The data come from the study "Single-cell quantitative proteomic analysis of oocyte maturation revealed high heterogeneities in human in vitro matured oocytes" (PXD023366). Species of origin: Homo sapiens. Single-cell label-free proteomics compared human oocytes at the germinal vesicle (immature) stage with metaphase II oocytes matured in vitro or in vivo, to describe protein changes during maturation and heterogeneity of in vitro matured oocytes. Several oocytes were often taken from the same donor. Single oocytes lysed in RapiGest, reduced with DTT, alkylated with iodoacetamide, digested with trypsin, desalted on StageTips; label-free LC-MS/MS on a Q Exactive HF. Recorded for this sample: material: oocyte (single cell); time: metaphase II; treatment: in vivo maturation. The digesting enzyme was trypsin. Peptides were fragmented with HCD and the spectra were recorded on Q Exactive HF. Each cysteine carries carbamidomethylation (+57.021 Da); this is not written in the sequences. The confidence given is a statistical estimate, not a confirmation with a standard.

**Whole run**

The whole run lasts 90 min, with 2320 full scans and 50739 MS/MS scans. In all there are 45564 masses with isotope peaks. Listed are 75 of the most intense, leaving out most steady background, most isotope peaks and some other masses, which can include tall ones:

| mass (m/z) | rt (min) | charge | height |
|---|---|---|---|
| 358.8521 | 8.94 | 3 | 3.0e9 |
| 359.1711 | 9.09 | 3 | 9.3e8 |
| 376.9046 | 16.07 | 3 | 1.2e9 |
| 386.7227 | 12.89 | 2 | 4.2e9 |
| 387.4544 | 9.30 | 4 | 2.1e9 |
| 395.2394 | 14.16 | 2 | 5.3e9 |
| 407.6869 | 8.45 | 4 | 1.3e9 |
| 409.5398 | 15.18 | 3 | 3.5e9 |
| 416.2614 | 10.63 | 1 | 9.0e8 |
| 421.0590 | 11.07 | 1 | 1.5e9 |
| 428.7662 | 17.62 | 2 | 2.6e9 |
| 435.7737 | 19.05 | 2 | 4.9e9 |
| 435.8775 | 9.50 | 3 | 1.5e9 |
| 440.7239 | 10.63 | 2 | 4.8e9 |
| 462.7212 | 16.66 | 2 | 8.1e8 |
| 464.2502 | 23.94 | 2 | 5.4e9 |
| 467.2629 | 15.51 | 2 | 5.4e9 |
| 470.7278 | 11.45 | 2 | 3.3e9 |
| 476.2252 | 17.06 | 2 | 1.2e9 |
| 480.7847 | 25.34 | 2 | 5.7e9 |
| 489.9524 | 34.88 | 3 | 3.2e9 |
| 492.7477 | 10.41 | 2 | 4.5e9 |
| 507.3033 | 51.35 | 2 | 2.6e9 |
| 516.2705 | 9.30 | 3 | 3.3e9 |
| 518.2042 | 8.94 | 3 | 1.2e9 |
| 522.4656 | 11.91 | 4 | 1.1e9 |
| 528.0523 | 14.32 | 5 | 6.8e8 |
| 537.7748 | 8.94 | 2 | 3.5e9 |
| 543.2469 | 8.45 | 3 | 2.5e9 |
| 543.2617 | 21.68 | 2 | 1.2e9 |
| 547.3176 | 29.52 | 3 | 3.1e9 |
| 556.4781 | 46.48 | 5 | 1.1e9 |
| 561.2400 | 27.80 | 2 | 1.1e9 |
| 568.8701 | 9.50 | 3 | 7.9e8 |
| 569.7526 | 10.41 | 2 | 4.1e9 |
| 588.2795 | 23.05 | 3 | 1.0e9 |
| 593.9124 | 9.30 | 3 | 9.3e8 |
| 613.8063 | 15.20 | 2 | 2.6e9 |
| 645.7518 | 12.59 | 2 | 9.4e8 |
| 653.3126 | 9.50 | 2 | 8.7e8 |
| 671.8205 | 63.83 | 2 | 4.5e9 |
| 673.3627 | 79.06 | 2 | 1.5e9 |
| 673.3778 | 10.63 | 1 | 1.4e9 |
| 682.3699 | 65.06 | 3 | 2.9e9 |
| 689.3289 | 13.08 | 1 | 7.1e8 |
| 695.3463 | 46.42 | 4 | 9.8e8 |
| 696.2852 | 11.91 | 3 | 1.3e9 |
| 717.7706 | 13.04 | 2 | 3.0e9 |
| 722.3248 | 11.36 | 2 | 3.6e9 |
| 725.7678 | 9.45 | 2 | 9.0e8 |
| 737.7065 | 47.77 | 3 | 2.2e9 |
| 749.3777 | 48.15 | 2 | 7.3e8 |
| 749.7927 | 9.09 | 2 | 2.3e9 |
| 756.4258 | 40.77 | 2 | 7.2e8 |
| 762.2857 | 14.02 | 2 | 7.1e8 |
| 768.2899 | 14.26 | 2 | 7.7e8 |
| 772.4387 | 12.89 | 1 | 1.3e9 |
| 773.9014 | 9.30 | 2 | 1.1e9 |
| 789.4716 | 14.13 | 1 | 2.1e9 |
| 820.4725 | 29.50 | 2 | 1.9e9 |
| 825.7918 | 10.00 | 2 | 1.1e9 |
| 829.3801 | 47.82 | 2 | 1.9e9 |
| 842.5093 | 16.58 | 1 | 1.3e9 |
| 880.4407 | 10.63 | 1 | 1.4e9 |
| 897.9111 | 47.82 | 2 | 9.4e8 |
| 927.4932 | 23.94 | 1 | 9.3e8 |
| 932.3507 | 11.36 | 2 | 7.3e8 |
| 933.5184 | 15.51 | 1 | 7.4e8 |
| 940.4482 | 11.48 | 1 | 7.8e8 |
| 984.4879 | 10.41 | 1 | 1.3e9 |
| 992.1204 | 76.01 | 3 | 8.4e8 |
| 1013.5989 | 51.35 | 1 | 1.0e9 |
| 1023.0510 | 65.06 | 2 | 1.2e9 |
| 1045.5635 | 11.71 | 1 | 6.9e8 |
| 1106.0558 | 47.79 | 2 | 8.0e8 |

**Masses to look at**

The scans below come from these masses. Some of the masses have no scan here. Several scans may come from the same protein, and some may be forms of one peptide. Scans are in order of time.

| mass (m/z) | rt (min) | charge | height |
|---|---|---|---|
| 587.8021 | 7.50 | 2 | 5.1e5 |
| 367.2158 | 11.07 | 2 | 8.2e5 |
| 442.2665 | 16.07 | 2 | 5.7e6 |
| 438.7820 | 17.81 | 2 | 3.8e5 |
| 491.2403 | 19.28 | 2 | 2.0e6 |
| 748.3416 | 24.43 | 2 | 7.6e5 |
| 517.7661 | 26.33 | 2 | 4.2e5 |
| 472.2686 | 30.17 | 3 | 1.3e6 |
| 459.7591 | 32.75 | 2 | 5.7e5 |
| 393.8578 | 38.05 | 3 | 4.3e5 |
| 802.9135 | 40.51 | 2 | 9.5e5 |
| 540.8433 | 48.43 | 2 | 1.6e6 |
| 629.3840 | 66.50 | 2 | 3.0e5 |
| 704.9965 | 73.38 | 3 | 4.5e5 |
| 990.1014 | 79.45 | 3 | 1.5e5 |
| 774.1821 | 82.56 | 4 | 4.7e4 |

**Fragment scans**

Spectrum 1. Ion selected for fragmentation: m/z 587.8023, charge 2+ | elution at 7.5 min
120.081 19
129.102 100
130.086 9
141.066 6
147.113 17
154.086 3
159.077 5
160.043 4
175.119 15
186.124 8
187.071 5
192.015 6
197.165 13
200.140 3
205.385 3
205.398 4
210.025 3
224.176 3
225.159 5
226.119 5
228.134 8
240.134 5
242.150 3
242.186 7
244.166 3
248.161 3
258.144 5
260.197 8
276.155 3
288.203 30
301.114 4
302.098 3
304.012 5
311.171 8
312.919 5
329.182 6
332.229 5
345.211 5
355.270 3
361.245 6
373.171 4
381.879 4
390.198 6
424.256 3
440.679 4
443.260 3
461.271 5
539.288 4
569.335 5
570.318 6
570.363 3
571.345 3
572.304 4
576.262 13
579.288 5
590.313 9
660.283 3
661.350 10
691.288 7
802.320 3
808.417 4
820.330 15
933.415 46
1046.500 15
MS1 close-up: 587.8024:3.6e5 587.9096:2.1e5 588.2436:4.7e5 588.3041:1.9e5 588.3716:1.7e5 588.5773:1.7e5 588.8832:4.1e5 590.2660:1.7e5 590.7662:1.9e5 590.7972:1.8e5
Proposed sequence: KIIEN[Deamidated]GENEK (very high)
Source protein: Oligoribonuclease, mitochondrial (REXO2, Q9Y3B8)
Ion assignments: y1 at 147.113, y2 at 276.155, y3 at 390.198, y5 at 576.262, y6 at 691.288, y7 at 820.330, y8 at 933.415, y9 at 1046.500, b2 at 242.186, b3 at 355.270, y1-H2O at 129.102, y1-NH3 at 130.086, y2-H2O at 258.144, y3-NH3 at 373.171, y7-H2O at 802.320, b2-H2O at 224.176, b2-NH3 at 225.159, p-NH3 2+ at 579.288, internal-GEN at 301.114, internal-EN[Deamidated]G at 302.098

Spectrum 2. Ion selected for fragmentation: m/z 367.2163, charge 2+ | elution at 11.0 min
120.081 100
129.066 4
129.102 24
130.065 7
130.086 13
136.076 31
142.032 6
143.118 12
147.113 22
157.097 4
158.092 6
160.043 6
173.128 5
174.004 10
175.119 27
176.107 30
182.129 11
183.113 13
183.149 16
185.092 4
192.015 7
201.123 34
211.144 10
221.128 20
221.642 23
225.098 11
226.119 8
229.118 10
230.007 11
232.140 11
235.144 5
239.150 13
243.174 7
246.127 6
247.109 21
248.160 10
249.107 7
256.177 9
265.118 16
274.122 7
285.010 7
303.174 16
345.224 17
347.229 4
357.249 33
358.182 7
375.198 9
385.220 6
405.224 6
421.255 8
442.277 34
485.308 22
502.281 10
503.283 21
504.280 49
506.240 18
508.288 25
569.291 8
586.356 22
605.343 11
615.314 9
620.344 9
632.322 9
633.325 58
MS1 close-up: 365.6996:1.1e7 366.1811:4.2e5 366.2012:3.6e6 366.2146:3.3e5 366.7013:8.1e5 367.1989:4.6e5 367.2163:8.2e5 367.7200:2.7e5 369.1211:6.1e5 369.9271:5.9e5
Proposed sequence: FTGAPLK (high)
Source protein: Metaxin-1 (MTX1, Q13505)
Ion assignments: y1 at 147.113, y3 at 357.249, y5 at 485.308, y6 at 586.356, y1-H2O at 129.102, y1-NH3 at 130.086, y2-NH3 at 243.174, a2 at 221.128, internal-GAP at 226.119, Imm-F at 120.081

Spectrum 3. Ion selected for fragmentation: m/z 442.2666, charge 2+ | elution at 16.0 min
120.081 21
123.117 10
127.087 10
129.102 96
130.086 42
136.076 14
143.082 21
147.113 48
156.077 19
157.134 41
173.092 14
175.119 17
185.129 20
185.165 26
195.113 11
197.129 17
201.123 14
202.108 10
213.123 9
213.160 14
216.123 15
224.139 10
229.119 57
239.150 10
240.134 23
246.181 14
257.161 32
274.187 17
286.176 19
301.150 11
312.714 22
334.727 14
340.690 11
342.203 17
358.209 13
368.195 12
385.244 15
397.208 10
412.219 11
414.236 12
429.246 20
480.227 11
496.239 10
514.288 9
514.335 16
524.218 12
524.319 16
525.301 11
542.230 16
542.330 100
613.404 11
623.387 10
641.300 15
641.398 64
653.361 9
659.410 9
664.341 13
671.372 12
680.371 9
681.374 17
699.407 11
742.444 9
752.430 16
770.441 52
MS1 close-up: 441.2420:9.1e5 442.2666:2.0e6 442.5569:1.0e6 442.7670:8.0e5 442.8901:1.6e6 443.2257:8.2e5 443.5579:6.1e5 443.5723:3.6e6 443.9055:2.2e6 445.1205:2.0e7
Proposed sequence: VLEKQLPG (high)
Source protein: Tubulin-specific chaperone E (TBCE, Q15813)
Ion assignments: y2 at 173.092, y3 at 286.176, y4 at 414.236, y5 at 542.330, y6 at 671.372, b2 at 213.160, b3 at 342.203, y4-NH3 at 397.208, y5-NH3 at 525.301, y6-H2O at 653.361, a2 at 185.165

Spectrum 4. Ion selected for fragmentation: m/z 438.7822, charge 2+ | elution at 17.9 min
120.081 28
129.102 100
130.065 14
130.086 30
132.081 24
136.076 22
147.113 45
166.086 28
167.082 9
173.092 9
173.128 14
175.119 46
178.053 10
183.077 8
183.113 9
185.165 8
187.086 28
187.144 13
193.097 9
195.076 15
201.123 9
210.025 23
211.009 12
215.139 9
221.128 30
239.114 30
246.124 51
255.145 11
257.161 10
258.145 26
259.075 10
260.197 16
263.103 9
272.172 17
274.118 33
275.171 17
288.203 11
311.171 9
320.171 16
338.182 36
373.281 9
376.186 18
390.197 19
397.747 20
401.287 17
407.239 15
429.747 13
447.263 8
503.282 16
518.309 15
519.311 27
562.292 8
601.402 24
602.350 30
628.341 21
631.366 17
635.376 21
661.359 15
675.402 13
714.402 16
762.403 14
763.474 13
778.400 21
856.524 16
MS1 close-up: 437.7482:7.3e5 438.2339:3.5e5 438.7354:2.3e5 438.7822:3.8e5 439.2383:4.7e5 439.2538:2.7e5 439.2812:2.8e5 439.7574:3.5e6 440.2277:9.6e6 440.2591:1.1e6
Proposed sequence: LKDFLIK (high)
Source protein: DNA polymerase subunit gamma-2 (POLG2, Q9UHN1)
Ion assignments: y1 at 147.113, y2 at 260.197, y3 at 373.281, y5 at 635.376, y6 at 763.474, y1-H2O at 129.102, y1-NH3 at 130.086, Imm-F at 120.081

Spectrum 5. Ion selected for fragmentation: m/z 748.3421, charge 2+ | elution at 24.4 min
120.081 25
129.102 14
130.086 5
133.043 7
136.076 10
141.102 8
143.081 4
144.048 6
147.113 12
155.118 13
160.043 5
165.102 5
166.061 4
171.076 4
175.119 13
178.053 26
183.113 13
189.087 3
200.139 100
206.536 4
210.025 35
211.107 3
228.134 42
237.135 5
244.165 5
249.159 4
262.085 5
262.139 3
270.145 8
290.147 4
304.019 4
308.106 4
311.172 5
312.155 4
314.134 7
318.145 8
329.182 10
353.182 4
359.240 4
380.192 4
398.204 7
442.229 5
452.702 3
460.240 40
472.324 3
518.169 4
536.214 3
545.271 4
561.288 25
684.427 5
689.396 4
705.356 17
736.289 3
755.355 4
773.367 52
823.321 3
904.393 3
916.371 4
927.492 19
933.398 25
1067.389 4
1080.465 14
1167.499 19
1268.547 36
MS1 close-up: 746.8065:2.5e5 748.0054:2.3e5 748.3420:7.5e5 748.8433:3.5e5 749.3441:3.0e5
Proposed sequence: NITSFCPDTPSEK (very high)
Source protein: Importin subunit alpha-8 (KPNA7, A9QM74)
Ion assignments: y1 at 147.113, y4 at 460.240, y5 at 561.288, y7 at 773.367, y8 at 933.398, y9 at 1080.465, y10 at 1167.499, y11 at 1268.547, b2 at 228.134, b3 at 329.182, y1-H2O at 129.102, y1-NH3 at 130.086, y4-H2O at 442.229, y7-H2O at 755.355, y8-NH3 at 916.371, b2-NH3 at 211.107, b3-H2O at 311.172, b3-NH3 at 312.155, b4-H2O at 398.204, b5-H2O at 545.271, a2 at 200.139, internal-TS-H2O at 171.076, internal-TS at 189.087, internal-FC at 308.106, internal-PDT at 314.134, Imm-F at 120.081, Imm-C(cam) at 133.043

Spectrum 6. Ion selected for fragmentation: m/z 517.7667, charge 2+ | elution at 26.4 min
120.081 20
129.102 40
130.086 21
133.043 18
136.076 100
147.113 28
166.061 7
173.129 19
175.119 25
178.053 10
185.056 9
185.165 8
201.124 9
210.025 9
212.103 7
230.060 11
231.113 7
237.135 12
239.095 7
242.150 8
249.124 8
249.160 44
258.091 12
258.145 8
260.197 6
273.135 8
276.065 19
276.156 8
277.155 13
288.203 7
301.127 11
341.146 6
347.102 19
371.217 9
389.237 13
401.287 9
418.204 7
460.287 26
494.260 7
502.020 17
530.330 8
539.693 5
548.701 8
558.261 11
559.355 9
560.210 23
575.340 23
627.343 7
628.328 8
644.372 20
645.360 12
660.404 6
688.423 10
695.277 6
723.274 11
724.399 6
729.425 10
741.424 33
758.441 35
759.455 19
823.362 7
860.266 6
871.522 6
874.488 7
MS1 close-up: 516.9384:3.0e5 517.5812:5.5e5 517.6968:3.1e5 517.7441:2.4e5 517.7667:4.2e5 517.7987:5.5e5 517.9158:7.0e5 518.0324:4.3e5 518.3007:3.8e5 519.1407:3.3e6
Proposed sequence: CDAISVLEK (very high)
Source protein: Cytoplasmic dynein 1 light intermediate chain 1 (DYNC1LI1, Q9Y6G9)
Ion assignments: y1 at 147.113, y2 at 276.156, y3 at 389.237, y5 at 575.340, y6 at 688.423, y7 at 759.455, y8 at 874.488, b2 at 276.065, b3 at 347.102, y1-H2O at 129.102, y1-NH3 at 130.086, y2-H2O at 258.145, a1 at 133.043

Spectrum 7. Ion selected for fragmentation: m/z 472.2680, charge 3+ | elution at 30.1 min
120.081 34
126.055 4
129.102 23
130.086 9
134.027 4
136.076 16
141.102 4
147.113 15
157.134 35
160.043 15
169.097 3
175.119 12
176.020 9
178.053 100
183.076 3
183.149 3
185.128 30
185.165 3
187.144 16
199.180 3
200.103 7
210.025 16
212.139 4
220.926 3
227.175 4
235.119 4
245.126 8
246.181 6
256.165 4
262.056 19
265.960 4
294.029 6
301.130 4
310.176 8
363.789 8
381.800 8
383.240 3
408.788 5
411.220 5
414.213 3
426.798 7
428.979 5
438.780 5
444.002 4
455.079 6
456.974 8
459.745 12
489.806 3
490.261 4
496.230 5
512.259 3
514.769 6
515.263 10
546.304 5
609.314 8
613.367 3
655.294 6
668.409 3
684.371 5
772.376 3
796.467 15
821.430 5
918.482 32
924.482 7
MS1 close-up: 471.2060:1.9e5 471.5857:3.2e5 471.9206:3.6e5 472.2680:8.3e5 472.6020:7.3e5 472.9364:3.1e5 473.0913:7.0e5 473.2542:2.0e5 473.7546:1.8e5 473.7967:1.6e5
Proposed sequence: LALAQPHNFIYK (very high)
Source protein: F-box/WD repeat-containing protein 12 (FBXW12, Q6X9E4)
Ion assignments: y1 at 147.113, y2 at 310.176, y5 at 684.371, y6 at 821.430, y6 2+ at 411.220, y7 at 918.482, y7 2+ at 459.745, b2 at 185.128, y1-H2O at 129.102, y1-NH3 at 130.086, y8-NH3 2+ at 515.263, a2 at 157.134, internal-ALA at 256.165, internal-PHNF at 496.230, internal-HNFI at 512.259, internal-PHNFI at 609.314, internal-PHNFIY at 772.376, Imm-F at 120.081, Imm-Y at 136.076

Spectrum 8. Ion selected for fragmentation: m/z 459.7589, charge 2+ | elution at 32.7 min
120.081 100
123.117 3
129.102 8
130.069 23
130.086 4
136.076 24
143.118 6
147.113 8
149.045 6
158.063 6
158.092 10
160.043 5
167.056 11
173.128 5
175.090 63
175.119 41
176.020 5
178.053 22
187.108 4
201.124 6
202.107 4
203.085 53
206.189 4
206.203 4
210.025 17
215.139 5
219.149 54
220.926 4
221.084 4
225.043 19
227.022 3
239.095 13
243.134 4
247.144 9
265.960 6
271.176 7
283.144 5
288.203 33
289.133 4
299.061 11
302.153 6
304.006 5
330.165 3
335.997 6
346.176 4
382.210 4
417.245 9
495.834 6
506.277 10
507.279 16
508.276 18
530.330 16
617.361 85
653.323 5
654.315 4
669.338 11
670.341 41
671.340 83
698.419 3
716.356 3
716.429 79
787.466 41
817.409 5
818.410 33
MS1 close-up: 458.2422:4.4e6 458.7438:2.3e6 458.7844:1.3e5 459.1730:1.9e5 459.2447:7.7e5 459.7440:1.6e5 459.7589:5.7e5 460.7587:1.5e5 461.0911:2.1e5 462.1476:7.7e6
Proposed sequence: MAVSLELR (very high)
Source protein: Importin subunit alpha-8 (KPNA7, A9QM74)
Ion assignments: y1 at 175.119, y2 at 288.203, y3 at 417.245, y4 at 530.330, y5 at 617.361, y6 at 716.429, y7 at 787.466, b2 at 203.085, b3 at 302.153, y1-NH3 at 158.092, y2-NH3 at 271.176, y6-H2O at 698.419, a2 at 175.090, internal-SLE at 330.165

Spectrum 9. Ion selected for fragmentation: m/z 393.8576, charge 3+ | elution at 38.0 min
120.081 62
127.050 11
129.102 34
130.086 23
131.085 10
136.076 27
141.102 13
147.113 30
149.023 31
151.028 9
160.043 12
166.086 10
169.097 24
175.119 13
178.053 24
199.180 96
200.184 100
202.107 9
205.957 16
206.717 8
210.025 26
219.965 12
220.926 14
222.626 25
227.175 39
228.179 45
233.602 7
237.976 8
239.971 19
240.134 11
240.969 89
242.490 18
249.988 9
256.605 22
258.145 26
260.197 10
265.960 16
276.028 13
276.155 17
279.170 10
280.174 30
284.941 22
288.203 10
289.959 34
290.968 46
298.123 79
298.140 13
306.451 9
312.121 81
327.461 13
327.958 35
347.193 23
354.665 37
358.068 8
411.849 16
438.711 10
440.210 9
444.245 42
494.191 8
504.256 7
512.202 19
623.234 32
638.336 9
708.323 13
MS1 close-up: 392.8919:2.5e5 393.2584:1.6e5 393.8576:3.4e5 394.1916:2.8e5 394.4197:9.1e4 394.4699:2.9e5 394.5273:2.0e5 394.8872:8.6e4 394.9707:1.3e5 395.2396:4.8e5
Proposed sequence: KDISAMEEEK (high)
Source protein: Intraflagellar transport protein 81 homolog (IFT81, Q8WYA0)
Ion assignments: y1 at 147.113, y2 at 276.155, b4 at 444.245, b4 2+ at 222.626, b5 2+ at 258.145, y1-H2O at 129.102, y1-NH3 at 130.086

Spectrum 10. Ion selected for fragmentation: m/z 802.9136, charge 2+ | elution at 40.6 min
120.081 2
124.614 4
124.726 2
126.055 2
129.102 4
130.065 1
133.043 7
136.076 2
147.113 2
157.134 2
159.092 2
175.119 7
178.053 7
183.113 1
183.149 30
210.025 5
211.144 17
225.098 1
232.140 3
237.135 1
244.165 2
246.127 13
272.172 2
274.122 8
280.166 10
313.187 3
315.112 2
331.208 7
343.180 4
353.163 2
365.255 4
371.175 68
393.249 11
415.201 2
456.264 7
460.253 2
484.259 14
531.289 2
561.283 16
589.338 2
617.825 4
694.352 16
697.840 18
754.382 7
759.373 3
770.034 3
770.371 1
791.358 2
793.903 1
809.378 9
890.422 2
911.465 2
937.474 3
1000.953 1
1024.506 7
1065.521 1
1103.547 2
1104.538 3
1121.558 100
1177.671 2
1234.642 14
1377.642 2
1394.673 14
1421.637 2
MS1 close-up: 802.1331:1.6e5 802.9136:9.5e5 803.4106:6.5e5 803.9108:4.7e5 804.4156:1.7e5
Proposed sequence: PICLPSKDYAEVGR (very high)
Source protein: Haptoglobin (HP, P00738)
Ion assignments: y1 at 175.119, y2 at 232.140, y3 at 331.208, y4 at 460.253, y5 at 531.289, y6 at 694.352, y7 at 809.378, y8 at 937.474, y9 at 1024.506, y10 at 1121.558, y10 2+ at 561.283, y11 at 1234.642, y11 2+ at 617.825, y12 at 1394.673, y12 2+ at 697.840, y13 2+ at 754.382, b2 at 211.144, b3 at 371.175, b4 at 484.259, b8 at 911.465, y10-H2O at 1103.547, y10-NH3 at 1104.538, y12-NH3 at 1377.642, b3-H2O at 353.163, a2 at 183.149, a3 at 343.180, a4 at 456.264, p-H2O 2+ at 793.903, internal-IC-CO at 246.127, internal-IC at 274.122, internal-PSK at 313.187, Imm-C(cam) at 133.043, Imm-Y at 136.076

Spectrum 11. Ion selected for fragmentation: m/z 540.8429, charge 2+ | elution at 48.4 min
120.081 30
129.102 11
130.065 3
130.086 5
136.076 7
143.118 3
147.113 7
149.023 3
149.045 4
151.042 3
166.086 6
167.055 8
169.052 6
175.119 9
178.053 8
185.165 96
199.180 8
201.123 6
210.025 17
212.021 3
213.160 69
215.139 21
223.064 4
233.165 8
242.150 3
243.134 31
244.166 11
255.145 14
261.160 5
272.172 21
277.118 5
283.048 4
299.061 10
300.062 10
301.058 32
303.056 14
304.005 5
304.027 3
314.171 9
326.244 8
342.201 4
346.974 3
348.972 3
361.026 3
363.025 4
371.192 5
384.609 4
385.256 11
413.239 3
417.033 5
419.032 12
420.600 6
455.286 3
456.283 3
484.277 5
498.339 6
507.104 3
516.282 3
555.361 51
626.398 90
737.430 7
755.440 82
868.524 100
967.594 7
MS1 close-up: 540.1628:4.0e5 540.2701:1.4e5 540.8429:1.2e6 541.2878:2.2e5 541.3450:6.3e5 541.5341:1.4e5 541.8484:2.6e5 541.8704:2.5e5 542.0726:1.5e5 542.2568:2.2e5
Proposed sequence: LVIEAGLIPR (very high)
Source protein: Importin subunit alpha-8 (KPNA7, A9QM74)
Ion assignments: y1 at 175.119, y2 at 272.172, y3 at 385.256, y4 at 498.339, y5 at 555.361, y6 at 626.398, y7 at 755.440, y8 at 868.524, y9 at 967.594, b2 at 213.160, b3 at 326.244, b4 at 455.286, y2-NH3 at 255.145, y7-H2O at 737.430, a2 at 185.165, internal-IE-CO at 215.139, internal-AGL at 242.150, internal-IE at 243.134, internal-IEA at 314.171, internal-VIE at 342.201, internal-IEAG at 371.192, internal-VIEA at 413.239

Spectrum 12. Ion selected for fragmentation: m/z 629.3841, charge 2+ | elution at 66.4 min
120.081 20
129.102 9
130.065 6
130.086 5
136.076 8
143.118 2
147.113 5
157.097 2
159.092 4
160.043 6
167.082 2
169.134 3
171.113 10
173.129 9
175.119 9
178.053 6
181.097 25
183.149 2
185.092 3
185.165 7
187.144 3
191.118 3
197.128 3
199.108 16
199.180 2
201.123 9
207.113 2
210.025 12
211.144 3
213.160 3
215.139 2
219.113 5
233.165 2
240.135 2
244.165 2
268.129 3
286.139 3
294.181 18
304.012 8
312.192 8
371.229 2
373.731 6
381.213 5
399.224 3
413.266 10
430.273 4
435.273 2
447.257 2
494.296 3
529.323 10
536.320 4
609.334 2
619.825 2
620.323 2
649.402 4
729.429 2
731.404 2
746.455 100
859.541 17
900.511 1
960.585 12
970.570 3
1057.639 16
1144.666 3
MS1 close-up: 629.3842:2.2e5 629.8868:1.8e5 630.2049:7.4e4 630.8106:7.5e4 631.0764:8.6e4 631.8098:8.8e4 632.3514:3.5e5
Proposed sequence: ISPTLPITFLR (very high)
Source protein: Importin subunit alpha-8 (KPNA7, A9QM74)
Ion assignments: y1 at 175.119, y3 at 435.273, y4 at 536.320, y5 at 649.402, y6 at 746.455, y6 2+ at 373.731, y7 at 859.541, y7 2+ at 430.273, y8 at 960.585, y9 at 1057.639, y9 2+ at 529.323, y10 at 1144.666, b2 at 201.123, b4 at 399.224, y6-NH3 at 729.429, b4-H2O at 381.213, b5-H2O at 494.296, a2 at 173.129, a4 at 371.229, internal-SP-CO at 157.097, internal-SP-H2O at 167.082, internal-PT-CO at 171.113, internal-PT-H2O at 181.097, internal-LP-CO at 183.149, internal-SP at 185.092, internal-TL-CO at 187.144, internal-TL-H2O at 197.128, internal-PT at 199.108, internal-LP at 211.144, internal-TL at 215.139, internal-SPT-H2O at 268.129, internal-SPT at 286.139, internal-PTL-H2O at 294.181, internal-PTL at 312.192, Imm-F at 120.081

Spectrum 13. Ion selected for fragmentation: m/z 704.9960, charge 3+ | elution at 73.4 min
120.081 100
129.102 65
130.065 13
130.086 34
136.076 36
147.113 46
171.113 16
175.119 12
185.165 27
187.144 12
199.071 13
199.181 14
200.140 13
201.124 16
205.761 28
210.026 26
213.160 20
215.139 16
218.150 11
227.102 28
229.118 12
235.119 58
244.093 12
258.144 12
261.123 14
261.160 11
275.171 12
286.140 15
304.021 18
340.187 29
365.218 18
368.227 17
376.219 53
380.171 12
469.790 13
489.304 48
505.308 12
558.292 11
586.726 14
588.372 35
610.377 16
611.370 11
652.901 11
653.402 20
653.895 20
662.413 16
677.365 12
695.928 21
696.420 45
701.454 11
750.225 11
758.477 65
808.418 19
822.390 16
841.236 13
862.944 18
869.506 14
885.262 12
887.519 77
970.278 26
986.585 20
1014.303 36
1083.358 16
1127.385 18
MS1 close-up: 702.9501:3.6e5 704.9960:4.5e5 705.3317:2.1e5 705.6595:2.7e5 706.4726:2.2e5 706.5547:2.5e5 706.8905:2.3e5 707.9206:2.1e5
Proposed sequence: LGGTIDDCELVEGLVLTQK with an iron(III) ion in place of three protons (+52.911 Da) (unlocalised) (high)
Source protein: T-complex protein 1 subunit delta (CCT4, P50991)
Ion assignments: y1 at 147.113, y2 at 275.171, y3 at 376.219, y4 at 489.304, y5 at 588.372, y6 at 701.454, y7 at 758.477, y8 at 887.519, y9 at 986.585, b2 at 171.113, b8 at 885.262, b9 at 1014.303, b10 at 1127.385, y1-H2O at 129.102, y1-NH3 at 130.086, y2-NH3 at 258.144, y8-H2O at 869.506, a3 at 200.140, internal-VEG at 286.140

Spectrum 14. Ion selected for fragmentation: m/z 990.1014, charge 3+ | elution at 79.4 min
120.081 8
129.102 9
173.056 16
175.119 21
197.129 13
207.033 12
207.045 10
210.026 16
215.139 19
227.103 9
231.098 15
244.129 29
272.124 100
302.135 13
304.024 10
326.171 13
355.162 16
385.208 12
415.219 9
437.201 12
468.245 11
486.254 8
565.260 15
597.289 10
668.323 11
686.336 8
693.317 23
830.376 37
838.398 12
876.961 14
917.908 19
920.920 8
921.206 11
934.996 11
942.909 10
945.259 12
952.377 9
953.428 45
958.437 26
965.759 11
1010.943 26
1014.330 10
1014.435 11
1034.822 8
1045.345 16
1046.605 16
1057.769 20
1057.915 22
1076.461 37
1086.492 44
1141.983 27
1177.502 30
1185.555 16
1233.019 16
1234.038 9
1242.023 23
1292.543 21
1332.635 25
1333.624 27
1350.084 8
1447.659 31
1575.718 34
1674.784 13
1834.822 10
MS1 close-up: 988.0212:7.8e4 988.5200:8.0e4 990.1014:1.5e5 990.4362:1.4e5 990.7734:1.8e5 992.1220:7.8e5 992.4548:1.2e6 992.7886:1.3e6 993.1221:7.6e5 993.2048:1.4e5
Proposed sequence: DGVLTEAMMDACVQDFVQQHQQMMR (very high)
Source protein: ATPase family AAA domain-containing protein 3C (ATAD3C, Q5T2N8)
Ion assignments: y1 at 175.119, y3 at 437.201, y4 at 565.260, y5 at 693.317, y6 at 830.376, y7 at 958.437, y8 at 1086.492, y9 at 1185.555, y10 at 1332.635, y11 at 1447.659, y12 at 1575.718, y13 at 1674.784, y14 at 1834.822, y14 2+ at 917.908, y15 2+ at 953.428, y16 2+ at 1010.943, y17 2+ at 1076.461, y18 2+ at 1141.983, y19 2+ at 1177.502, y20 2+ at 1242.023, y21 2+ at 1292.543, b2 at 173.056, b3 at 272.124, b4 at 385.208, b5 at 486.254, b7 at 686.336, y20-H2O 2+ at 1233.019, b5-H2O at 468.245, b6-H2O at 597.289, b7-H2O at 668.323, a3 at 244.129, internal-LT-H2O at 197.129, internal-LT at 215.139, internal-TE at 231.098, internal-TEA at 302.135, internal-LTEA at 415.219, Imm-F at 120.081

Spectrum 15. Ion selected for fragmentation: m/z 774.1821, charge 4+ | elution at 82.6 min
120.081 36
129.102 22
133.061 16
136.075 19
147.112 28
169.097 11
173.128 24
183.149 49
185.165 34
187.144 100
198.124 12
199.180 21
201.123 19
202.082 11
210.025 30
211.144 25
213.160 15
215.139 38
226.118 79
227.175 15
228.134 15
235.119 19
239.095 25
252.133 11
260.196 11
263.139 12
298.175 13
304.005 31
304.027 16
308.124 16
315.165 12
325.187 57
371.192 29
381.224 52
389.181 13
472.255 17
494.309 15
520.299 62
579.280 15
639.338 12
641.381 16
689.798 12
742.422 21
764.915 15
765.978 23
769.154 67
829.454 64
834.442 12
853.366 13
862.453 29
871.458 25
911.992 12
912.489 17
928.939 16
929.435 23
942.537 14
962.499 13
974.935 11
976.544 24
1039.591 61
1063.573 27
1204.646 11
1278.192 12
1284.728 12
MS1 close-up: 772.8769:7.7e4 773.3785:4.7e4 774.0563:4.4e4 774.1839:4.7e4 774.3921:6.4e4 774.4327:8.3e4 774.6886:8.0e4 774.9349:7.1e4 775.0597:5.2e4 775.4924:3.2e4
Proposed sequence: TLPQVFLTESLLRPSEGSVPLSTFLPHK (high)
Source protein: F-box/WD repeat-containing protein 12 (FBXW12, Q6X9E4)
Ion assignments: y1 at 147.112, y3 at 381.224, y4 at 494.309, y5 at 641.381, y6 at 742.422, y7 at 829.454, y8 at 942.537, y9 at 1039.591, y9 2+ at 520.299, y23 2+ at 1278.192, b2 at 215.139, y1-H2O at 129.102, a2 at 187.144, internal-PLS at 298.175, internal-PQV at 325.187, internal-PQVF at 472.255, Imm-F at 120.081

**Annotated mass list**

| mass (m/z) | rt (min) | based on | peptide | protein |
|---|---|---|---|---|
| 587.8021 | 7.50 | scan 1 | KIIEN[Deamidated]GENEK | REXO2 |
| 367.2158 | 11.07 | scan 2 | FTGAPLK | MTX1 |
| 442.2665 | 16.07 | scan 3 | VLEKQLPG | TBCE |
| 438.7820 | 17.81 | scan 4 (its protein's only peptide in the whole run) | LKDFLIK | POLG2 (rests on one peptide) |
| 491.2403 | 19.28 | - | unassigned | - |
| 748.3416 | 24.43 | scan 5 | NITSFCPDTPSEK | KPNA7 |
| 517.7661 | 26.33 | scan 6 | CDAISVLEK | DYNC1LI1 |
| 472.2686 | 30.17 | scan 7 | LALAQPHNFIYK | FBXW12 |
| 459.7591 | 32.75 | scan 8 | MAVSLELR | KPNA7 |
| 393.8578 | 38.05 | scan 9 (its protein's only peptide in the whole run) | KDISAMEEEK | IFT81 (rests on one peptide) |
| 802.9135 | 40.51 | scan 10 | PICLPSKDYAEVGR | HP |
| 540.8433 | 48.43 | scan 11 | LVIEAGLIPR | KPNA7 |
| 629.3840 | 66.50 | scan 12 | ISPTLPITFLR | KPNA7 |
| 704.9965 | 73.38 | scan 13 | LGGTIDDCELVEGLVLTQK + an iron(III) ion in place of three protons (+52.911 Da) (site open) | CCT4 |
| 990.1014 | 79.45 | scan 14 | DGVLTEAMMDACVQDFVQQHQQMMR | ATAD3C |
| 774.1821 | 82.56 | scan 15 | TLPQVFLTESLLRPSEGSVPLSTFLPHK | FBXW12 |

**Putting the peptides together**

- Scans 5, 8, 11 and 12: 4 peptides of Importin subunit alpha-8 (KPNA7, A9QM74). These scans cover residues 29-36, 49-61, 108-117 and 207-217 of its 516 residues.
- Scans 7 and 15: 2 peptides of F-box/WD repeat-containing protein 12 (FBXW12, Q6X9E4). These scans cover residues 79-90 and 255-282 of its 464 residues.